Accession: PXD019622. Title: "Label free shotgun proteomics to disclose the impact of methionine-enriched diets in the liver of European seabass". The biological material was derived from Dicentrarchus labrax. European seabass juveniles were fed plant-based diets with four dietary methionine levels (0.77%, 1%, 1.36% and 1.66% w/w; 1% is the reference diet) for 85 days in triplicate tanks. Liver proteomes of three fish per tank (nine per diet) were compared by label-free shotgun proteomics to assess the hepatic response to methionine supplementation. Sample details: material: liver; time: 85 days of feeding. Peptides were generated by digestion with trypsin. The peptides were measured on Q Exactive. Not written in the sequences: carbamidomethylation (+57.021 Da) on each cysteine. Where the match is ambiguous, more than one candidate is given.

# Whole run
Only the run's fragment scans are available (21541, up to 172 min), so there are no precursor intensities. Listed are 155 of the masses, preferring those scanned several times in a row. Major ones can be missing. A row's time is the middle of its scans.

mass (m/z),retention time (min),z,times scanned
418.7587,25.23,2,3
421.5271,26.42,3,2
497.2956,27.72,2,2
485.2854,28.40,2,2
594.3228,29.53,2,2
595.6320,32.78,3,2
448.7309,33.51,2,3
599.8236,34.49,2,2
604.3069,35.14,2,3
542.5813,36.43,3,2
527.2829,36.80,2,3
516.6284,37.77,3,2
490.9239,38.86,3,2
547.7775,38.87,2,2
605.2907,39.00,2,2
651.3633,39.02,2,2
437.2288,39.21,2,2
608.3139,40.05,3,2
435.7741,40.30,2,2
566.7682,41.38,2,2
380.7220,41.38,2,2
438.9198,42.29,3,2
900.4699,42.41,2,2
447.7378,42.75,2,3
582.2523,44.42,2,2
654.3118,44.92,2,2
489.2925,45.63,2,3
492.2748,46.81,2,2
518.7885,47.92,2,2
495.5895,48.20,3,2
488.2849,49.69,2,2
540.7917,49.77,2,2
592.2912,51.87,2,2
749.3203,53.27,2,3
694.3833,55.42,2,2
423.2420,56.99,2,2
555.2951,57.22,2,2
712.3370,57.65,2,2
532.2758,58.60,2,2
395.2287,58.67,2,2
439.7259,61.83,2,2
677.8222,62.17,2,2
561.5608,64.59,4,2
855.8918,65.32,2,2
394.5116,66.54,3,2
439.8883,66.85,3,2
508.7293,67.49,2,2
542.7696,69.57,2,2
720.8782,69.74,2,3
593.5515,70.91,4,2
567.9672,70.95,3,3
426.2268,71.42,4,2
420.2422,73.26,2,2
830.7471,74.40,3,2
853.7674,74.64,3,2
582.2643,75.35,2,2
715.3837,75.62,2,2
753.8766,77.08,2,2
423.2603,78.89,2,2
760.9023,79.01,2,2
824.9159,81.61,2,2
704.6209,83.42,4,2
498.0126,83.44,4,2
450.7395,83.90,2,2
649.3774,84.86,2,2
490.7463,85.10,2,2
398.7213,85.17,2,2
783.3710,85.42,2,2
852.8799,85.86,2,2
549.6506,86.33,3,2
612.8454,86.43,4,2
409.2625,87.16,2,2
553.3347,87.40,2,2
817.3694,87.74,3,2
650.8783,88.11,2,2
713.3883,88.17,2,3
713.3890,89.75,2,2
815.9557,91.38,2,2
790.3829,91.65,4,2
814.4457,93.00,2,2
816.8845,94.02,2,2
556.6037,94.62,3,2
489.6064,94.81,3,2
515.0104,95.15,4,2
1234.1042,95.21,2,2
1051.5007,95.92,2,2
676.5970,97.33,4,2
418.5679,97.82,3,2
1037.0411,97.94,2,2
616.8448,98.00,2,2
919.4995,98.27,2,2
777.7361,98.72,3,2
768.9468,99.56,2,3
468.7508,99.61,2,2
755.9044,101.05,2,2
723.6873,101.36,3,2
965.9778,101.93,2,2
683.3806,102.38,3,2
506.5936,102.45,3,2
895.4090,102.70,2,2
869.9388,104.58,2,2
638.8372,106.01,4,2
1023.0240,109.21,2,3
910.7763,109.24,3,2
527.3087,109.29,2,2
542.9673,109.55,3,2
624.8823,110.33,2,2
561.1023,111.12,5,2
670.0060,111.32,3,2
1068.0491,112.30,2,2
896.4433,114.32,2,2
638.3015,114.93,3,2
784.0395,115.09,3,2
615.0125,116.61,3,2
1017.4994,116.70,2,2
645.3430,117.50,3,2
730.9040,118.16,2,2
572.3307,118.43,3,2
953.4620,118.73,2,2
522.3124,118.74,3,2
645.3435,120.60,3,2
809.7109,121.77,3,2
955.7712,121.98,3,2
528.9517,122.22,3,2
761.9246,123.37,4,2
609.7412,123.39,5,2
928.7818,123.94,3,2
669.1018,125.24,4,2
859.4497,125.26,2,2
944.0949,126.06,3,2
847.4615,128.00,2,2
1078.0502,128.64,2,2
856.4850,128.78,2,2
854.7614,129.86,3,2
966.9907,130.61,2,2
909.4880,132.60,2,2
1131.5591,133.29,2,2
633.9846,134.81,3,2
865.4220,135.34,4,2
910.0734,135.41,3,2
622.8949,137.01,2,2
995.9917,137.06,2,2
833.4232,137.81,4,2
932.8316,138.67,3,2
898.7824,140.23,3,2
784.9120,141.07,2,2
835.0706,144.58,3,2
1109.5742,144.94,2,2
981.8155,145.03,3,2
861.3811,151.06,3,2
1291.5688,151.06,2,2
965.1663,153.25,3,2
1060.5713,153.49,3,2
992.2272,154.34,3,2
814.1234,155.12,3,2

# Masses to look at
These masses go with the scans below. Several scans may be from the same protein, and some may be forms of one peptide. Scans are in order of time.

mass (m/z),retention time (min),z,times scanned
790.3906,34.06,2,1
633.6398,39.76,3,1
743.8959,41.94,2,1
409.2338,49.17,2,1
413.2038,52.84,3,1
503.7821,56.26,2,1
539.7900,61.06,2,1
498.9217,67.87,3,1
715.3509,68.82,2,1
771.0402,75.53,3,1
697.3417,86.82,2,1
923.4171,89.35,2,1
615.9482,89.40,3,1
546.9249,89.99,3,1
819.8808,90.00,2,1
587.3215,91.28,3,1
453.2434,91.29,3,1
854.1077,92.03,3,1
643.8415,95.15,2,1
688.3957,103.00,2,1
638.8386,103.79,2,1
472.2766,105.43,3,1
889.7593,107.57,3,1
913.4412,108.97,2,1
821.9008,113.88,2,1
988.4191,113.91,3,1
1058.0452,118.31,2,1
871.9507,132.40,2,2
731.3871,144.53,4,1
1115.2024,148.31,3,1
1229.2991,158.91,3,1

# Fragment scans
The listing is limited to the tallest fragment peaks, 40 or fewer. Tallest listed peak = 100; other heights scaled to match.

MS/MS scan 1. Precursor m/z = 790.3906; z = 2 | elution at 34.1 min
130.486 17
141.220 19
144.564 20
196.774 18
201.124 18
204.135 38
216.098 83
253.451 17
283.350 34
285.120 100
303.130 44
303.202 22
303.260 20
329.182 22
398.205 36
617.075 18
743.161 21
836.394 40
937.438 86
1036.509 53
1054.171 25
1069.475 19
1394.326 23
Peptide call: SQSIQVTGTTCNVGK
Conf.: very strong, 99%
Fragment annotation:
- 201.12: internal SI
- 204.14: y2
- 216.10: b2
- 285.12: b3-18
- 303.13: b3
- 303.20: y3
- 329.18: internal QSI
- 398.21: b4-18
- 836.39: y8
- 937.44: y9
- 1036.51: y10

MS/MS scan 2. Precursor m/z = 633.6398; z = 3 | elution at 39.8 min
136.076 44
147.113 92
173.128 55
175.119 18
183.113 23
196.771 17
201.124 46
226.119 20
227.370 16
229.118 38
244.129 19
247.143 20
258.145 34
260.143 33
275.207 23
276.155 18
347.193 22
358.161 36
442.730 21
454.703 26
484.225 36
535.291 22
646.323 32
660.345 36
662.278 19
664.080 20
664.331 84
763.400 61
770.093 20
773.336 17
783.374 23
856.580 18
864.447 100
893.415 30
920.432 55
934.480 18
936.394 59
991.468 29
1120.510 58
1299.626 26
Peptide call: IDEDKDGYVTVEEMKK
Conf.: very strong, 99%
Fragment annotation:
- 136.08: imm(Y)
- 147.11: y1
- 201.12: a2
- 229.12: b2
- 244.13: internal DK
- 260.14: internal MK
- 275.21: y2
- 358.16: b3
- 535.29: y4
- 646.32: y5-18
- 664.33: y5
- 763.40: y6
- 773.34: b7
- 864.45: y7
- 893.42: y15^2
- 936.39: b8

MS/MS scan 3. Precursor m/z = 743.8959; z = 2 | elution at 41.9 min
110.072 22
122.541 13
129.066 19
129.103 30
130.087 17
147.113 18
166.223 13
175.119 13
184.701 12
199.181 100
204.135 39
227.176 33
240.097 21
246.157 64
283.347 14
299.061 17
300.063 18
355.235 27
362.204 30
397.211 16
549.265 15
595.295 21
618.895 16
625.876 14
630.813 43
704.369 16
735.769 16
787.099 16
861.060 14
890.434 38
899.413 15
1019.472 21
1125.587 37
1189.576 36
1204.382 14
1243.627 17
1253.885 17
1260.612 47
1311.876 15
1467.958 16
Peptide call: LLAGLEADRADGTGK
Conf.: very strong, 99%
Fragment annotation:
- 129.07: internal AG
- 129.10: y1-18
- 130.09: y1-17
- 147.11: y1
- 199.18: a2
- 204.14: y2
- 227.18: b2
- 355.24: b4
- 362.20: y4
- 595.30: y12^2
- 630.81: y13^2
- 704.37: y7
- 890.43: y9
- 1019.47: y10
- 1125.59: b11
- 1189.58: y12
- 1260.61: y13

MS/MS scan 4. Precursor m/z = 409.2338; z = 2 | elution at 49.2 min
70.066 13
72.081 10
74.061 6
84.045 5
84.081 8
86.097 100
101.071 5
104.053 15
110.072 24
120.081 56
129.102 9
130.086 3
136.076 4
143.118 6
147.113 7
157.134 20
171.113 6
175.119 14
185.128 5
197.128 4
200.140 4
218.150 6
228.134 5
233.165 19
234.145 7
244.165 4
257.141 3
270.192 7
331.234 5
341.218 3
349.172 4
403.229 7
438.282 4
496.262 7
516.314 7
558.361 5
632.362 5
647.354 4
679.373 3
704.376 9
Peptide call: LGMLVER
Conf.: very strong, 99%
Fragment annotation:
- 72.08: imm(V)
- 84.05: imm(E-18)
- 86.10: imm(L/I)
- 104.05: imm(M)
- 143.12: a2
- 171.11: b2
- 175.12: y1
- 403.23: y3
- 516.31: y4
- 647.35: y5
- 704.38: y6

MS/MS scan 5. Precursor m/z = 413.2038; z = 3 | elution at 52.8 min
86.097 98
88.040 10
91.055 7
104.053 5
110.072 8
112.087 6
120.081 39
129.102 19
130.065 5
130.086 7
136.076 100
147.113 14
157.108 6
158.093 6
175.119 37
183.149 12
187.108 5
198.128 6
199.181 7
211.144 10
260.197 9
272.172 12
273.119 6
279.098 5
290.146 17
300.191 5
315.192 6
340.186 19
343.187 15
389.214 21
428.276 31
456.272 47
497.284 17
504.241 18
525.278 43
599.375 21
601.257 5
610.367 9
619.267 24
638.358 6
Peptide call: RWIYDDVDR
Conf.: very strong, 99%
Fragment annotation:
- 86.10: imm(L/I)
- 88.04: imm(D)
- 112.09: imm(R-17)
- 136.08: imm(Y)
- 157.11: y1-18
- 158.09: y1-17
- 175.12: y1
- 273.12: y2-17
- 279.10: internal YD
- 290.15: y2
- 315.19: a2
- 343.19: b2
- 389.21: y3
- 428.28: a3
- 456.27: b3
- 504.24: y4
- 601.26: y5-18
- 619.27: y5

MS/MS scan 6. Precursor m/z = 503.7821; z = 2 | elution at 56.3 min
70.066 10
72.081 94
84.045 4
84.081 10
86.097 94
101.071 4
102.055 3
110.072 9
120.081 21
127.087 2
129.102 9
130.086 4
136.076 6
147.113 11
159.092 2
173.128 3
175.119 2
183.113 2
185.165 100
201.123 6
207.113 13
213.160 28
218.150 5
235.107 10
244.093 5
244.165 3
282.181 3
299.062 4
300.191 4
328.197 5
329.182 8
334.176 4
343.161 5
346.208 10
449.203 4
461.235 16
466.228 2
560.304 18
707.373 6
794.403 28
Peptide call: VLSFVDQAK
Conf.: very strong, 99%
Fragment annotation:
- 72.08: imm(V)
- 84.05: imm(Q-17)
- 84.08: imm(K-17)
- 86.10: imm(L/I)
- 101.07: imm(Q)
- 120.08: imm(F)
- 129.10: y1-18
- 130.09: y1-17
- 147.11: y1
- 185.17: a2
- 201.12: y2-17
- 207.11: internal SF-28
- 213.16: b2
- 218.15: y2
- 235.11: internal SF
- 244.09: internal DQ
- 282.18: b3-18
- 300.19: b3
- 328.20: y3-18
- 329.18: y3-17
- 334.18: internal SFV
- 343.16: internal VDQ
- 346.21: y3
- 449.20: internal SFVD
- 461.24: y4
- 560.30: y5
- 707.37: y6
- 794.40: y7

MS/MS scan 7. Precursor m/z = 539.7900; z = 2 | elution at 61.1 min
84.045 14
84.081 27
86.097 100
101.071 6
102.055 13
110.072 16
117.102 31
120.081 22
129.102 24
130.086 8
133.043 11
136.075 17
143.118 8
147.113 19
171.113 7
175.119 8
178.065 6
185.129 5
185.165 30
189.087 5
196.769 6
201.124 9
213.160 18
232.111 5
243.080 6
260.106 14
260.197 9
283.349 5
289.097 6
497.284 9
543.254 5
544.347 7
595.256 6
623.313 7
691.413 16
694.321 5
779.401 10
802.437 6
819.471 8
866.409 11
Peptide call: VCQFANVLK
Conf.: very strong, 99%
Fragment annotation:
- 84.05: imm(Q-17)
- 84.08: imm(K-17)
- 86.10: imm(L/I)
- 101.07: imm(Q)
- 120.08: imm(F)
- 129.10: y1-18
- 130.09: y1-17
- 133.04: imm(C(cam))
- 147.11: y1
- 232.11: a2
- 260.11: b2
- 260.20: y2
- 544.35: y5
- 691.41: y6
- 819.47: y7

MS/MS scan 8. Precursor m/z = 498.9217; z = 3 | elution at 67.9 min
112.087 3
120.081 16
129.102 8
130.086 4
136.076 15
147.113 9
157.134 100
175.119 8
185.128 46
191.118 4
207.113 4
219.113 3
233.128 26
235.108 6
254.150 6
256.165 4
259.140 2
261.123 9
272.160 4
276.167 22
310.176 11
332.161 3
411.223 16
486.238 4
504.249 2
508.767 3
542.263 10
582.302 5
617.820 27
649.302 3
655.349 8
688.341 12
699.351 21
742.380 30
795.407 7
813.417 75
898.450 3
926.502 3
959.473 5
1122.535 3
Peptide call: PYAFTARPWETR
Conf.: strong, 90%
Fragment annotation:
- 112.09: imm(R-17)
- 120.08: imm(F)
- 136.08: imm(Y)
- 175.12: y1
- 233.13: a2
- 259.14: y2-17
- 261.12: b2
- 276.17: y2
- 332.16: b3
- 508.77: y8^2
- 582.30: y9^2
- 617.82: y10^2
- 688.34: y5
- 699.35: y11^2
- 898.45: y7-17

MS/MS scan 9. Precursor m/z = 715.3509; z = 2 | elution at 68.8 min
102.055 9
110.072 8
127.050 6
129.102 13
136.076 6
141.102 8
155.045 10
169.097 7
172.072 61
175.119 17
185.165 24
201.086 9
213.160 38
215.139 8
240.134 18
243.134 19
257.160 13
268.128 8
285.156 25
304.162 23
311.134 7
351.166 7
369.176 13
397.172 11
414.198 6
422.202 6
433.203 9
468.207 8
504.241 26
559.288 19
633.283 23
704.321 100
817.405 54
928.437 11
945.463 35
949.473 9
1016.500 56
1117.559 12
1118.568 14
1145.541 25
Peptide call: GNLEAQIAEAEER
Conf.: very strong, 99%
Fragment annotation:
- 102.06: imm(E)
- 155.05: b2-17
- 172.07: b2
- 175.12: y1
- 201.09: internal EA
- 215.14: internal LE-28
- 243.13: internal LE
- 257.16: a3
- 268.13: b3-17
- 285.16: b3
- 304.16: y2
- 397.17: b4-17
- 414.20: b4
- 433.20: y3
- 468.21: b5-17
- 504.24: y4
- 633.28: y5
- 704.32: y6
- 817.41: y7
- 928.44: y8-17
- 945.46: y8
- 1016.50: y9
- 1145.54: y10

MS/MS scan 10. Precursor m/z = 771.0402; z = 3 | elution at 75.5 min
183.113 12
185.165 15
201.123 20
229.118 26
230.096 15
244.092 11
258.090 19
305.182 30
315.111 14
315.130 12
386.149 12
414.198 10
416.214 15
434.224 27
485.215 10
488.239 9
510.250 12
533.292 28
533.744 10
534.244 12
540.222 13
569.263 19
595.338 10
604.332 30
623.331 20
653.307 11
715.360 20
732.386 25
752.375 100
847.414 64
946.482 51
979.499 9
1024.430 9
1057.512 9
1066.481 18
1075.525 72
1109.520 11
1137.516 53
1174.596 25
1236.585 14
Peptide call: VLCHLEPCGAVEVDQAVESAK
Conf.: very strong, 99%
Fragment annotation:
- 185.17: a2
- 201.12: y2-17
- 229.12: internal VE
- 230.10: internal PC-28
- 244.09: internal DQ
- 258.09: internal PC
- 305.18: y3
- 315.11: internal PCG
- 315.13: internal DQA
- 386.15: internal PCGA
- 414.20: internal VDQA
- 416.21: y4-18
- 434.22: y4
- 485.22: internal PCGAV
- 510.25: b4
- 533.29: y5
- 533.74: b9^2
- 534.24: b9^2 isotope
- 540.22: internal CHLE
- 569.26: b10^2
- 595.34: a5
- 604.33: y6
- 623.33: b5
- 715.36: y7-17
- 732.39: y7
- 752.38: b6
- 847.41: y8
- 946.48: y9
- 1057.51: y10-18
- 1066.48: b9
- 1075.53: y10
- 1109.52: a10
- 1137.52: b10
- 1174.60: y11
- 1236.59: b11

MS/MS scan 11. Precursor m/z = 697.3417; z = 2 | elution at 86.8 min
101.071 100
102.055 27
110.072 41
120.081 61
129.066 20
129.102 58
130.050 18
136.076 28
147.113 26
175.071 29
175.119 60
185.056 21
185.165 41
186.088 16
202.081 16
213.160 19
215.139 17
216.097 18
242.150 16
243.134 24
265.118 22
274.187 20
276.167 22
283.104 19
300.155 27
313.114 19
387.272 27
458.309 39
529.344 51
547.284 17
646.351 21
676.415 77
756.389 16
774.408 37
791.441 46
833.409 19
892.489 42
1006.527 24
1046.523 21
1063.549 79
Peptide call: DSQGNTDFAALVR
Conf.: very strong, 99%
Fragment annotation:
- 101.07: imm(Q)
- 120.08: imm(F)
- 175.07: a2
- 175.12: y1
- 185.06: b2-18
- 185.17: internal LV-28
- 186.09: internal QG
- 213.16: internal LV
- 216.10: internal SQ
- 274.19: y2
- 313.11: b3-18
- 387.27: y3
- 458.31: y4
- 529.34: y5
- 676.42: y6
- 774.41: y7-17
- 791.44: y7
- 892.49: y8
- 1006.53: y9
- 1046.52: y10-17
- 1063.55: y10

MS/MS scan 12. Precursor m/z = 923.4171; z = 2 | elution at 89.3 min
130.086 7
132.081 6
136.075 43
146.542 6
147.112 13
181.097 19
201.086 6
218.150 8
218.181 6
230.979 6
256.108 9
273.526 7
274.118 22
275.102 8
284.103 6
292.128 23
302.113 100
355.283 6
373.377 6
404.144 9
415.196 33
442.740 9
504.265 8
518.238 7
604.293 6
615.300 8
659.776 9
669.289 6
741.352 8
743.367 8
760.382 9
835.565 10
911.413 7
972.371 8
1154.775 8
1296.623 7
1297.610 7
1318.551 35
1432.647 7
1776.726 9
Peptide call: DWILPSDYDHADAEAK
Conf.: strong, 90%
Fragment annotation:
- 130.09: y1-17
- 136.08: imm(Y)
- 147.11: y1
- 201.09: internal AE
- 218.15: y2
- 274.12: a2
- 284.10: b2-18
- 302.11: b2
- 415.20: b3
- 604.29: y6
- 659.78: y12^2
- 741.35: y7
- 1318.55: y12

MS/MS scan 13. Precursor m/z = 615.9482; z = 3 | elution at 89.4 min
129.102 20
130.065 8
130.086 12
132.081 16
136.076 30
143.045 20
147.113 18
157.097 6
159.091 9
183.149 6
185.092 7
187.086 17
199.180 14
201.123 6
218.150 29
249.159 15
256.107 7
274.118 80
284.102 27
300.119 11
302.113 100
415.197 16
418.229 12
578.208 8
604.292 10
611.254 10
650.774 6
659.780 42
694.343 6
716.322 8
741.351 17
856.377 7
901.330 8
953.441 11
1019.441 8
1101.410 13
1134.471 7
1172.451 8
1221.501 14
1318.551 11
Same neutral mass as scan 12, at another charge and at about the same time. Recurring here: that scan's b2, b3, y1, y2, y6, y7, y12 and y12^2.
Peptide call: DWILPSDYDHADAEAK
Conf.: very strong, 99%
Fragment annotation:
- 129.10: y1-18
- 130.09: y1-17
- 136.08: imm(Y)
- 147.11: y1
- 157.10: internal PS-28
- 159.09: imm(W)
- 185.09: internal PS
- 201.12: y2-17
- 218.15: y2
- 274.12: a2
- 284.10: b2-18
- 300.12: internal PSD
- 302.11: b2
- 415.20: b3
- 418.23: y4
- 578.21: internal PSDYD
- 604.29: y6
- 611.25: y11^2
- 650.77: y12-18^2
- 659.78: y12^2
- 716.32: y13^2
- 741.35: y7
- 856.38: y8
- 1019.44: y9
- 1134.47: y10
- 1221.50: y11
- 1318.55: y12

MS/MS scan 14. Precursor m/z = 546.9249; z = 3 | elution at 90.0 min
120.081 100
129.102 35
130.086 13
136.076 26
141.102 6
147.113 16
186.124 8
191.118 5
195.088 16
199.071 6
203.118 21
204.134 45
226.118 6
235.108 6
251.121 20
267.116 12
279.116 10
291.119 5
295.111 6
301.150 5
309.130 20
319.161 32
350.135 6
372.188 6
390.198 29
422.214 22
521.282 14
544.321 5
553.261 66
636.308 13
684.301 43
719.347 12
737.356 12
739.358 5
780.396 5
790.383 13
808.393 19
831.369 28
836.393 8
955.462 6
Peptide call: GHNLVDTAFMYADGK
Conf.: very strong, 99%
Fragment annotation:
- 120.08: imm(F)
- 129.10: y1-18
- 130.09: y1-17
- 136.08: imm(Y)
- 147.11: y1
- 186.12: y2-18
- 195.09: b2
- 204.13: y2
- 235.11: internal YA
- 251.12: internal FM-28
- 267.12: internal MY-28
- 279.12: internal FM
- 291.12: b3-18
- 295.11: internal MY
- 301.15: y3-18
- 309.13: b3
- 319.16: y3
- 350.14: internal YAD
- 372.19: y4-18
- 390.20: y4
- 422.21: b4
- 521.28: b5
- 553.26: y5
- 636.31: b6
- 684.30: y6
- 719.35: b7-18
- 737.36: b7
- 780.40: a8
- 790.38: b8-18
- 808.39: b8
- 831.37: y7
- 955.46: b9

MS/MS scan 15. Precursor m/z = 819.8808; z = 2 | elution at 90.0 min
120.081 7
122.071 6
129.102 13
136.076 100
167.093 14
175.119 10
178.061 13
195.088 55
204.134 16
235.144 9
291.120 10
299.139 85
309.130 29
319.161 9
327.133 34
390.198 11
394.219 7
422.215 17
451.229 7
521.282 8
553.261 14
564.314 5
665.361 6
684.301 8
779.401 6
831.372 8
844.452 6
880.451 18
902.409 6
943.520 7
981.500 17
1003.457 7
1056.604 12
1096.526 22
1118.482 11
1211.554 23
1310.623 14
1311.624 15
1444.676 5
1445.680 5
Same neutral mass as scan 14, at another charge and at about the same time. Shared peaks include that scan's b4, b5, y2, y3, y4, y5, y6 and y7.
Peptide call: GHNLVDTAFMYADGK
Conf.: very strong, 99%
Fragment annotation:
- 120.08: imm(F)
- 129.10: y1-18
- 136.08: imm(Y)
- 167.09: a2
- 195.09: b2
- 204.13: y2
- 291.12: b3-18
- 309.13: b3
- 319.16: y3
- 390.20: y4
- 394.22: a4
- 422.22: b4
- 521.28: b5
- 553.26: y5
- 684.30: y6
- 831.37: y7
- 902.41: y8
- 1003.46: y9
- 1118.48: y10
- 1444.68: y13
- 1445.68: y13 isotope

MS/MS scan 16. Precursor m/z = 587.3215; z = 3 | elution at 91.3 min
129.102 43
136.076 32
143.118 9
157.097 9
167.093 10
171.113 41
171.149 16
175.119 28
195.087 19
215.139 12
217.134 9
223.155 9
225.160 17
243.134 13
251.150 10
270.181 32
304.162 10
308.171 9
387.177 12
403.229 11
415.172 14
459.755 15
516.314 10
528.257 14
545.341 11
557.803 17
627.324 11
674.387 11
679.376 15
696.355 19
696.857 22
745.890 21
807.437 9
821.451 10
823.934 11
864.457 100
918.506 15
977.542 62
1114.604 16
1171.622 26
Peptide call: unassigned

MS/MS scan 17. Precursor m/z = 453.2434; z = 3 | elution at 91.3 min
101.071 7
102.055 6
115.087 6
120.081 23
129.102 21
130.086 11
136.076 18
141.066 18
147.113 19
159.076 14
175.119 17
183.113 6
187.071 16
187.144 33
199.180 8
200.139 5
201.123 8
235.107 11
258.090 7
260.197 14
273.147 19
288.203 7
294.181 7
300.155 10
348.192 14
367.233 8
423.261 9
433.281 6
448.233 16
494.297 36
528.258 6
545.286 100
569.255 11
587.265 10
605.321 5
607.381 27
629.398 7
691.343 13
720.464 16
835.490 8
Peptide call: QVETELLPCLR
Conf.: very strong, 99%
Fragment annotation:
- 101.07: a1
- 102.06: imm(E)
- 175.12: y1
- 200.14: a2
- 273.15: y4^2
- 288.20: y2
- 448.23: y3
- 528.26: y4-17
- 545.29: y4
- 569.26: b5-18
- 587.27: b5
Apparently also in the isolation window: ADLIAYLK, charge 2, m/z 453.77; its peaks: y1 147.11, b2 187.07, y2 260.20, b3 300.16, y3 423.26, y4 494.30, y5 607.38, y6 720.46, y7 835.49

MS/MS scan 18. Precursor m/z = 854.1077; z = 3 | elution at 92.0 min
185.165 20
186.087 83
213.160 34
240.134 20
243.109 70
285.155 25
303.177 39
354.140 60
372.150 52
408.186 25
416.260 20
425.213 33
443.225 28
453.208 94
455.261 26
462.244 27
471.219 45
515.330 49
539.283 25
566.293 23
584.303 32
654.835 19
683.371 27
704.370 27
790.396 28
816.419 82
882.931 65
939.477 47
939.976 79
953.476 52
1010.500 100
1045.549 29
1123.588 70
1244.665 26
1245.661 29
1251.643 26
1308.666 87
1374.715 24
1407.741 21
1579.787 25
Peptide call: EGGQVLVLGQGDVGQLGHGEDVIQR
Conf.: very strong, 99%
Fragment annotation:
- 185.17: internal VL-28
- 186.09: internal GQ
- 213.16: internal VL
- 243.11: internal GGQ
- 285.16: internal GQV
- 303.18: y2
- 354.14: b4-18
- 372.15: b4
- 416.26: y3
- 443.23: a5
- 453.21: b5-18
- 471.22: b5
- 515.33: y4
- 566.29: b6-18
- 584.30: b6
- 654.84: y12^2
- 683.37: b7
- 704.37: y13^2
- 790.40: y15^2
- 816.42: y7
- 882.93: y17^2
- 939.48: y18^2
- 939.98: y18^2 isotope
- 953.48: y8
- 1010.50: y9
- 1045.55: y20^2
- 1123.59: y10
- 1251.64: y11
- 1308.67: y12
- 1407.74: y13
- 1579.79: y15

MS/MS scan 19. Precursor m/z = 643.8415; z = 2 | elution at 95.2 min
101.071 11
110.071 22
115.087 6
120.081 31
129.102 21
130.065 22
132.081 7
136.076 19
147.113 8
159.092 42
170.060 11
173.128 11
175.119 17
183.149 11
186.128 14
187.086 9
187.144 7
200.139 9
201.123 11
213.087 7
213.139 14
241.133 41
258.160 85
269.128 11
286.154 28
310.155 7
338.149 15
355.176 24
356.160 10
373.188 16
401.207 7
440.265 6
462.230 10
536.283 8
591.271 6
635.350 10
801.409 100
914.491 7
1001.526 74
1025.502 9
Peptide call: WVSLPLEEASR
Conf.: very strong, 99%
Fragment annotation:
- 159.09: imm(W)
- 173.13: internal SL-28
- 175.12: y1
- 201.12: internal SL
- 258.16: a2
- 286.15: b2
- 355.18: b3-18
- 373.19: b3
- 401.21: y7^2
- 462.23: y4
- 591.27: y5
- 801.41: y7
- 914.49: y8
- 1001.53: y9

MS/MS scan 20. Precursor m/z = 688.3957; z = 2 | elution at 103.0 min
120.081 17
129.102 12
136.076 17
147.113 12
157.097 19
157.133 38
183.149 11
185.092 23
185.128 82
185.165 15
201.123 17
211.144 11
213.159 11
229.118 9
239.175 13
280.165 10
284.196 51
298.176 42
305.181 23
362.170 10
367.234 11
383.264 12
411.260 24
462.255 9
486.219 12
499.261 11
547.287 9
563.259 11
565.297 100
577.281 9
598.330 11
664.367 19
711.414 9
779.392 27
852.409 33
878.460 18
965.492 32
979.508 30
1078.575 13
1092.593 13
Peptide call: ALLSLVSTKGSGSR
Conf.: weak, 60%
Alternative assignments: something else (weak, 40%)
Fragment annotation:
- 157.13: a2
- 185.13: b2
- 367.23: b4-18
- 779.39: y8
- 878.46: y9
- 1078.58: y11

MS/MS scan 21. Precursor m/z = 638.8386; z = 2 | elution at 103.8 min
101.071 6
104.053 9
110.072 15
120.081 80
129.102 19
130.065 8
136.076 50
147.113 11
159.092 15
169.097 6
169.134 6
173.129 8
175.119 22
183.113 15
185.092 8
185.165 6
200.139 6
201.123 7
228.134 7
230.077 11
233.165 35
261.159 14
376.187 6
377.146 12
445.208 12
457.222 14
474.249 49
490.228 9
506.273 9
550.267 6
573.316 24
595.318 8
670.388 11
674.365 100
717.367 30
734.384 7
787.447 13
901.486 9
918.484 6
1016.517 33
Peptide call: LFDNITVPMAR
Conf.: very strong, 99%
Fragment annotation:
- 104.05: imm(M)
- 120.08: imm(F)
- 173.13: internal TV-28
- 175.12: y1
- 183.11: internal TV-18
- 200.14: internal NI-28
- 201.12: internal TV
- 228.13: internal NI
- 230.08: internal DN
- 233.17: a2
- 261.16: b2
- 376.19: b3
- 377.15: internal FDN
- 457.22: y4-17
- 474.25: y4
- 490.23: b4
- 573.32: y5
- 674.37: y6
- 787.45: y7
- 901.49: y8
- 1016.52: y9

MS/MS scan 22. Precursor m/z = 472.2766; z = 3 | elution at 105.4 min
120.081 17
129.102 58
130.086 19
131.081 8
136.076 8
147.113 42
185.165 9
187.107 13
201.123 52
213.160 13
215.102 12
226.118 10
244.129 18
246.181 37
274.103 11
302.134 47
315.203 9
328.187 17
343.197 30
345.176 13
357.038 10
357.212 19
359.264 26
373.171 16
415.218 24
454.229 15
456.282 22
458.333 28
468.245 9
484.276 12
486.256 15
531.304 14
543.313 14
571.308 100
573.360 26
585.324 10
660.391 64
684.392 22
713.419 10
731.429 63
Peptide call: DIKDVLASDVLVK
Conf.: very strong, 98%
Fragment annotation:
- 129.10: y1-18
- 130.09: y1-17
- 147.11: y1
- 185.17: internal VL-28
- 187.11: internal DV-28
- 201.12: a2
- 213.16: internal VL
- 215.10: internal DV
- 244.13: internal KD
- 246.18: y2
- 274.10: internal ASD
- 302.13: internal SDV
- 328.19: internal DVL
- 343.20: internal KDV
- 357.21: b3
- 359.26: y3
- 373.17: internal ASDV
- 415.22: internal SDVL
- 454.23: b4-18
- 456.28: internal IKDV
- 458.33: y4
- 543.31: a5
- 571.31: b5
- 573.36: y5
- 585.32: b11^2
- 660.39: y6
- 684.39: b6
- 713.42: y7-18
- 731.43: y7

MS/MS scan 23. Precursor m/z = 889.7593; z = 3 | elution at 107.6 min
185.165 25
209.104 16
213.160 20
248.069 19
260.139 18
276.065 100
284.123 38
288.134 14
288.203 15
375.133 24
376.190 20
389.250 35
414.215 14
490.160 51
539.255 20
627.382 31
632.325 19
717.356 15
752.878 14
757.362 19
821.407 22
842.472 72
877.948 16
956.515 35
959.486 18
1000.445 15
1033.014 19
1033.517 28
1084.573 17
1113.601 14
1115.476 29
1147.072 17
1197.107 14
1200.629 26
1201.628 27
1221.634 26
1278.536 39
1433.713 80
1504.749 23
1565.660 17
Peptide call: DCVDLFYLHAPDHQNPIQDTLR
Conf.: very strong, 99%
Fragment annotation:
- 209.10: internal HA
- 248.07: a2
- 276.07: b2
- 284.12: internal APD
- 288.20: y2
- 375.13: b3
- 389.25: y3
- 414.22: internal YLH
- 490.16: b4
- 717.36: y12^2
- 752.88: y13^2
- 821.41: y14^2
- 842.47: y7
- 877.95: y15^2
- 956.52: y8
- 959.49: y16^2
- 1033.01: y17^2
- 1033.52: y17^2 isotope
- 1084.57: y9
- 1147.07: y19^2
- 1221.63: y10
- 1433.71: y12
- 1504.75: y13

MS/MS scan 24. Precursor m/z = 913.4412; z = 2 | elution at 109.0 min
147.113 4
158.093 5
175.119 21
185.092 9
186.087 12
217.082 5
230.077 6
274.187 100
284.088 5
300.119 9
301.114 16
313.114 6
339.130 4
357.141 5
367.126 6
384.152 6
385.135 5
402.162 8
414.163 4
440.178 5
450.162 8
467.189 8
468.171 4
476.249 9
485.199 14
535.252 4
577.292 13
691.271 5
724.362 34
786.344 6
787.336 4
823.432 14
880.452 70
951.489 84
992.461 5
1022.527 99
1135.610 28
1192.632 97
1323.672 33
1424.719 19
Peptide call: ANDTTMGLAAGVFTSDVR
Conf.: very strong, 99%
Fragment annotation:
- 158.09: a2
- 175.12: y1
- 186.09: b2
- 217.08: internal DT
- 230.08: internal ND
- 274.19: y2
- 284.09: b3-17
- 301.11: b3
- 384.15: b4-18
- 385.14: b4-17
- 402.16: b4
- 476.25: y4
- 485.20: b5-18
- 577.29: y5
- 691.27: b7
- 724.36: y6
- 786.34: b8-18
- 787.34: b8-17
- 823.43: y7
- 880.45: y8
- 951.49: y9
- 1022.53: y10
- 1135.61: y11
- 1192.63: y12
- 1323.67: y13
- 1424.72: y14

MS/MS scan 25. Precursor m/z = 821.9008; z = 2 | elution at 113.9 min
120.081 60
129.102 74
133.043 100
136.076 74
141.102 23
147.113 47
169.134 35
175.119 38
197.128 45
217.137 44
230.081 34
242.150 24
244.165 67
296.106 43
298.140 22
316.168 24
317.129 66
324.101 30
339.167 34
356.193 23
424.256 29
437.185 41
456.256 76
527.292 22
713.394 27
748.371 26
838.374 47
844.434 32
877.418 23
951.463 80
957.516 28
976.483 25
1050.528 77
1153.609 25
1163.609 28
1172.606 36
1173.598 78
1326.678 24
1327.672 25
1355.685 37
Peptide call: GVCYLVLCEASFPK
Conf.: very strong, 99%
Fragment annotation:
- 120.08: imm(F)
- 129.10: a2
- 133.04: imm(C(cam))
- 136.08: imm(Y)
- 147.11: y1
- 244.17: y2
- 317.13: b3
- 437.19: internal CYL
- 838.37: y7
- 951.46: y8
- 1050.53: y9
- 1163.61: y10
- 1326.68: y11
- 1327.67: y11 isotope

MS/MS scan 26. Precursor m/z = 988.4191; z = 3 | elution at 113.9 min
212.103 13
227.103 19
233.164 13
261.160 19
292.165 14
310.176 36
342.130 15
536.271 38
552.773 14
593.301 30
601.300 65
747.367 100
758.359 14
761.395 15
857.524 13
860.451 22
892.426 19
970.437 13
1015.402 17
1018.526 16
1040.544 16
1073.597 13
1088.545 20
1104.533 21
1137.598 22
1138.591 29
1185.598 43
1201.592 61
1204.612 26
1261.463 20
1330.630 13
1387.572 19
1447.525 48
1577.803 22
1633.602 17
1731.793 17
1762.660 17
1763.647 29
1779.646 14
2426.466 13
Peptide call: unknown

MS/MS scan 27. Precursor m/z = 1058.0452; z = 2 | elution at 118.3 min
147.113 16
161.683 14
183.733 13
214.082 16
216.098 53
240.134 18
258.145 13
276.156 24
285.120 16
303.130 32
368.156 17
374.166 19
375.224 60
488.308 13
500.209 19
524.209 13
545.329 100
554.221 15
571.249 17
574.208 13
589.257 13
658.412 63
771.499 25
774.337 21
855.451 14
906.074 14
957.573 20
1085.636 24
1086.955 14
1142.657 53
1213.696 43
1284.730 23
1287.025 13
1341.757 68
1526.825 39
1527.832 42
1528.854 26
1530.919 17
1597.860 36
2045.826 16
Peptide call: SQSSGAAGQGAAGGAWIIGIVEK
Conf.: very strong, 99%
Fragment annotation:
- 147.11: y1
- 216.10: b2
- 258.15: y2-18
- 276.16: y2
- 285.12: b3-18
- 303.13: b3
- 375.22: y3
- 488.31: y4
- 500.21: b6-18
- 545.33: y5
- 571.25: b7-18
- 589.26: b7
- 658.41: y6
- 771.50: y7
- 774.34: b9
- 957.57: y8
- 1085.64: y10
- 1142.66: y11
- 1213.70: y12
- 1284.73: y13
- 1341.76: y14
- 1526.83: y16
- 1527.83: y16 isotope
- 1597.86: y17

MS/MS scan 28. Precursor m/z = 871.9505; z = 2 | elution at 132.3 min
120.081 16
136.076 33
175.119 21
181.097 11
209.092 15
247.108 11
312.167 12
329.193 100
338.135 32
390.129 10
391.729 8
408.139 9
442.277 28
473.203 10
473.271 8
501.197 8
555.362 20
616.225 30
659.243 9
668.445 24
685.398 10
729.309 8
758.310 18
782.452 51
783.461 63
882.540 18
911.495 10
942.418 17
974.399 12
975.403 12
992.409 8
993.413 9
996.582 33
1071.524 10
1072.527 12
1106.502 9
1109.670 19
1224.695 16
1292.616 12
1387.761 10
Peptide call: no confident match
A peptide near this m/z would explain some peaks: HGGEDYVFSLLTGYCEPPAGVSVR, charge 3, m/z 870.75; its peaks: y1 175.12, b6 659.24, y7 685.40, b7 758.31, y8 782.45, y9 911.50, b9 992.41, y10 1071.52

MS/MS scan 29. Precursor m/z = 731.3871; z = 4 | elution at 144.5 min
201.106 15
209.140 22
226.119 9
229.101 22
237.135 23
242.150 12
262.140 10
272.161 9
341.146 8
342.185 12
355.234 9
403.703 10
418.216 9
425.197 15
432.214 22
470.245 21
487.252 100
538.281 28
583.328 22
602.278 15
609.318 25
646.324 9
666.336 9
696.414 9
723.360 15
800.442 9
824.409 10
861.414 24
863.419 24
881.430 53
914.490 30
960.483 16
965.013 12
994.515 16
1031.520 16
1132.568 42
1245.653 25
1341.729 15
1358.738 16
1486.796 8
Peptide call: HVGMIAGGTGITPMLQLITAVMKDPQDK
Conf.: very strong, 99%
Fragment annotation:
- 201.11: internal PM-28
- 209.14: a2
- 226.12: internal PQ
- 229.10: internal PM
- 237.14: b2
- 242.15: internal LQ
- 262.14: y2
- 272.16: internal TGI
- 341.15: internal DPQ
- 342.19: internal PML
- 355.23: internal LQL
- 403.70: b9-18^2
- 425.20: b4
- 432.21: b10-18^2
- 470.25: internal PMLQ
- 487.25: y4
- 538.28: b5
- 583.33: internal PMLQL
- 602.28: y5
- 609.32: b6
- 666.34: b7
- 696.41: internal PMLQLI
- 723.36: b8
- 800.44: y14^2
- 824.41: b9
- 861.41: y7
- 863.42: b10-18
- 881.43: b10
- 914.49: y16^2
- 960.48: y8
- 965.01: y17^2
- 994.52: b11
- 1031.52: y9
- 1132.57: y10
- 1245.65: y11
- 1358.74: y12
- 1486.80: y13

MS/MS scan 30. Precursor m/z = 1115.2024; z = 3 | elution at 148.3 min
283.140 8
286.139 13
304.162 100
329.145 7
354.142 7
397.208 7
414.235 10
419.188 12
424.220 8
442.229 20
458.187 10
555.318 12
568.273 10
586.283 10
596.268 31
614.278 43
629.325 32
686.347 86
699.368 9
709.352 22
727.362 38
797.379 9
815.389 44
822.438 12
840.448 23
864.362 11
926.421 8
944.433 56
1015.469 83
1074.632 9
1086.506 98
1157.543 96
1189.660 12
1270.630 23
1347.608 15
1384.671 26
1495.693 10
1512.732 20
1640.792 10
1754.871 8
Peptide call: GDLGDGVIIGMSSMEQLQQNLAAAEEGPLDER
Conf.: very strong, 99%
Fragment annotation:
- 286.14: b3
- 304.16: y2
- 329.15: internal GDGV
- 397.21: internal EGPL
- 419.19: y3
- 458.19: b5
- 586.28: a7
- 596.27: b7-18
- 614.28: b7
- 629.33: y5
- 686.35: y6
- 699.37: a8
- 709.35: b8-18
- 727.36: b8
- 797.38: y7-18
- 815.39: y7
- 822.44: b9-18
- 840.45: b9
- 926.42: y8-18
- 944.43: y8
- 1015.47: y9
- 1086.51: y10
- 1157.54: y11
- 1270.63: y12
- 1384.67: y13
- 1495.69: y14-17
- 1512.73: y14
- 1640.79: y15

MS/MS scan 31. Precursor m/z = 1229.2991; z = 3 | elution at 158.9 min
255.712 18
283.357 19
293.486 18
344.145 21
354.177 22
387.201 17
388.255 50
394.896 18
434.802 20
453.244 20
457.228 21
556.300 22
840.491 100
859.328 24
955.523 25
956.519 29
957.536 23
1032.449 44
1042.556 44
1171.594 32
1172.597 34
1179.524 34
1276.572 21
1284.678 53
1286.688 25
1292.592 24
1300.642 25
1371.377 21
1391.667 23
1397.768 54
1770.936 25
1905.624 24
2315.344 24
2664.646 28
Peptide call: CLLDNMEGVFLVVDEIIDGGVILESDPQQVLQK
Conf.: strong, 90%
Fragment annotation:
- 344.15: internal VDE
- 354.18: internal PQQ
- 387.20: b3
- 388.26: y3
- 453.24: internal PQQV
- 457.23: internal VDEI
- 840.49: y7
- 859.33: b7-17
- 955.52: y8
- 956.52: y8 isotope
- 1032.45: b9
- 1042.56: y9
- 1171.59: y10
- 1172.60: y10 isotope
- 1179.52: b10
- 1284.68: y11
- 1292.59: b11
- 1391.67: b12
- 1397.77: y12

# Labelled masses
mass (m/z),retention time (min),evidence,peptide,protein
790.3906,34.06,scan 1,SQSIQVTGTTCNVGK,Dehydrogenase/reductase (SDR family) member 4 (A0A8C4GKD3)
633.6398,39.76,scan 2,IDEDKDGYVTVEEMKK,calub
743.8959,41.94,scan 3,LLAGLEADRADGTGK,"selenide, water dikinase (A0A8C4E5E9)"
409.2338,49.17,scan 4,LGMLVER,calub
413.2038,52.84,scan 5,RWIYDDVDR,calub
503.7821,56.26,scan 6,VLSFVDQAK,"Aldehyde dehydrogenase 9 family, member A1b (A0A8P4KI66)"
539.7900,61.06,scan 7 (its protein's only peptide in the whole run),VCQFANVLK,acss2 (rests on one peptide)
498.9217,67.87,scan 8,PYAFTARPWETR,"NADH-ubiquinone oxidoreductase 75 kDa subunit, mitochondrial (A0A8C4P134)"
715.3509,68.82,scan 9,GNLEAQIAEAEER,krt5 (or a close relative)
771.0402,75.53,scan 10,VLCHLEPCGAVEVDQAVESAK,"Aldehyde dehydrogenase 9 family, member A1b (A0A8P4KI66)"
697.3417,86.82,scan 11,DSQGNTDFAALVR,phka2
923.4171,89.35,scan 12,DWILPSDYDHADAEAK,calub
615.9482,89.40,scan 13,DWILPSDYDHADAEAK,calub
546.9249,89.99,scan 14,GHNLVDTAFMYADGK,akr7a3
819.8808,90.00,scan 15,GHNLVDTAFMYADGK,akr7a3
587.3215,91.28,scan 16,unknown,-
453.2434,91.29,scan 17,QVETELLPCLR,akr7a3
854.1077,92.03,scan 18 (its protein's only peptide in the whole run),EGGQVLVLGQGDVGQLGHGEDVIQR,Regulator of chromosome condensation 1 (A0A8C4HCI0) (rests on one peptide)
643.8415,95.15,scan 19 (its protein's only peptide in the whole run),WVSLPLEEASR,La ribonucleoprotein 1B (A0A8P4KE91) (rests on one peptide)
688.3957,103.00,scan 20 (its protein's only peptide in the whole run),ALLSLVSTKGSGSR (uncertain),"PTPRG, if the peptide is right (rests on one peptide)"
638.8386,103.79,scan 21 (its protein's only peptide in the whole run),LFDNITVPMAR,ap3b1a (rests on one peptide)
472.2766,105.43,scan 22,DIKDVLASDVLVK,nnt
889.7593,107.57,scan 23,DCVDLFYLHAPDHQNPIQDTLR,akr7a3
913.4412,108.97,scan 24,ANDTTMGLAAGVFTSDVR,"Aldehyde dehydrogenase 9 family, member A1b (A0A8P4KI66)"
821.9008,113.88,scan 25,GVCYLVLCEASFPK,sec22bb
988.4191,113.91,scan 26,unknown,-
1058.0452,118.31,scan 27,SQSSGAAGQGAAGGAWIIGIVEK,"selenide, water dikinase (A0A8C4E5E9)"
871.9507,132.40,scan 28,unknown,-
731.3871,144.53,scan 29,HVGMIAGGTGITPMLQLITAVMKDPQDK,NADH-cytochrome b5 reductase (A0A8C4I1R2)
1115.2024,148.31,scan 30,GDLGDGVIIGMSSMEQLQQNLAAAEEGPLDER,akr7a3
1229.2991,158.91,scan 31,CLLDNMEGVFLVVDEIIDGGVILESDPQQVLQK,copz2

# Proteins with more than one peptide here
- Scans 2, 4, 5, 12 and 13: 4 peptides of Calumenin b (calub, A0A8C4IGT2). These scans cover residues 73-95, 103-111 and 256-271 of its 315 residues.
- Scans 3 and 27: 2 peptides of selenide, water dikinase (A0A8C4E5E9). These scans cover residues 50-64 and 359-381 of its 421 residues.
- Scans 6, 10 and 24: 3 peptides of Aldehyde dehydrogenase 9 family, member A1b (A0A8P4KI66). These scans cover residues 62-82, 391-399 and 464-481 of its 546 residues.
- Scans 14, 15, 17, 23 and 30: 4 peptides of Aldo-keto reductase family 7, member A3 (aflatoxin aldehyde reductase) (akr7a3, A0A8P4GHN6). These scans cover residues 71-85, 132-153, 205-215 and 306-337 of its 358 residues.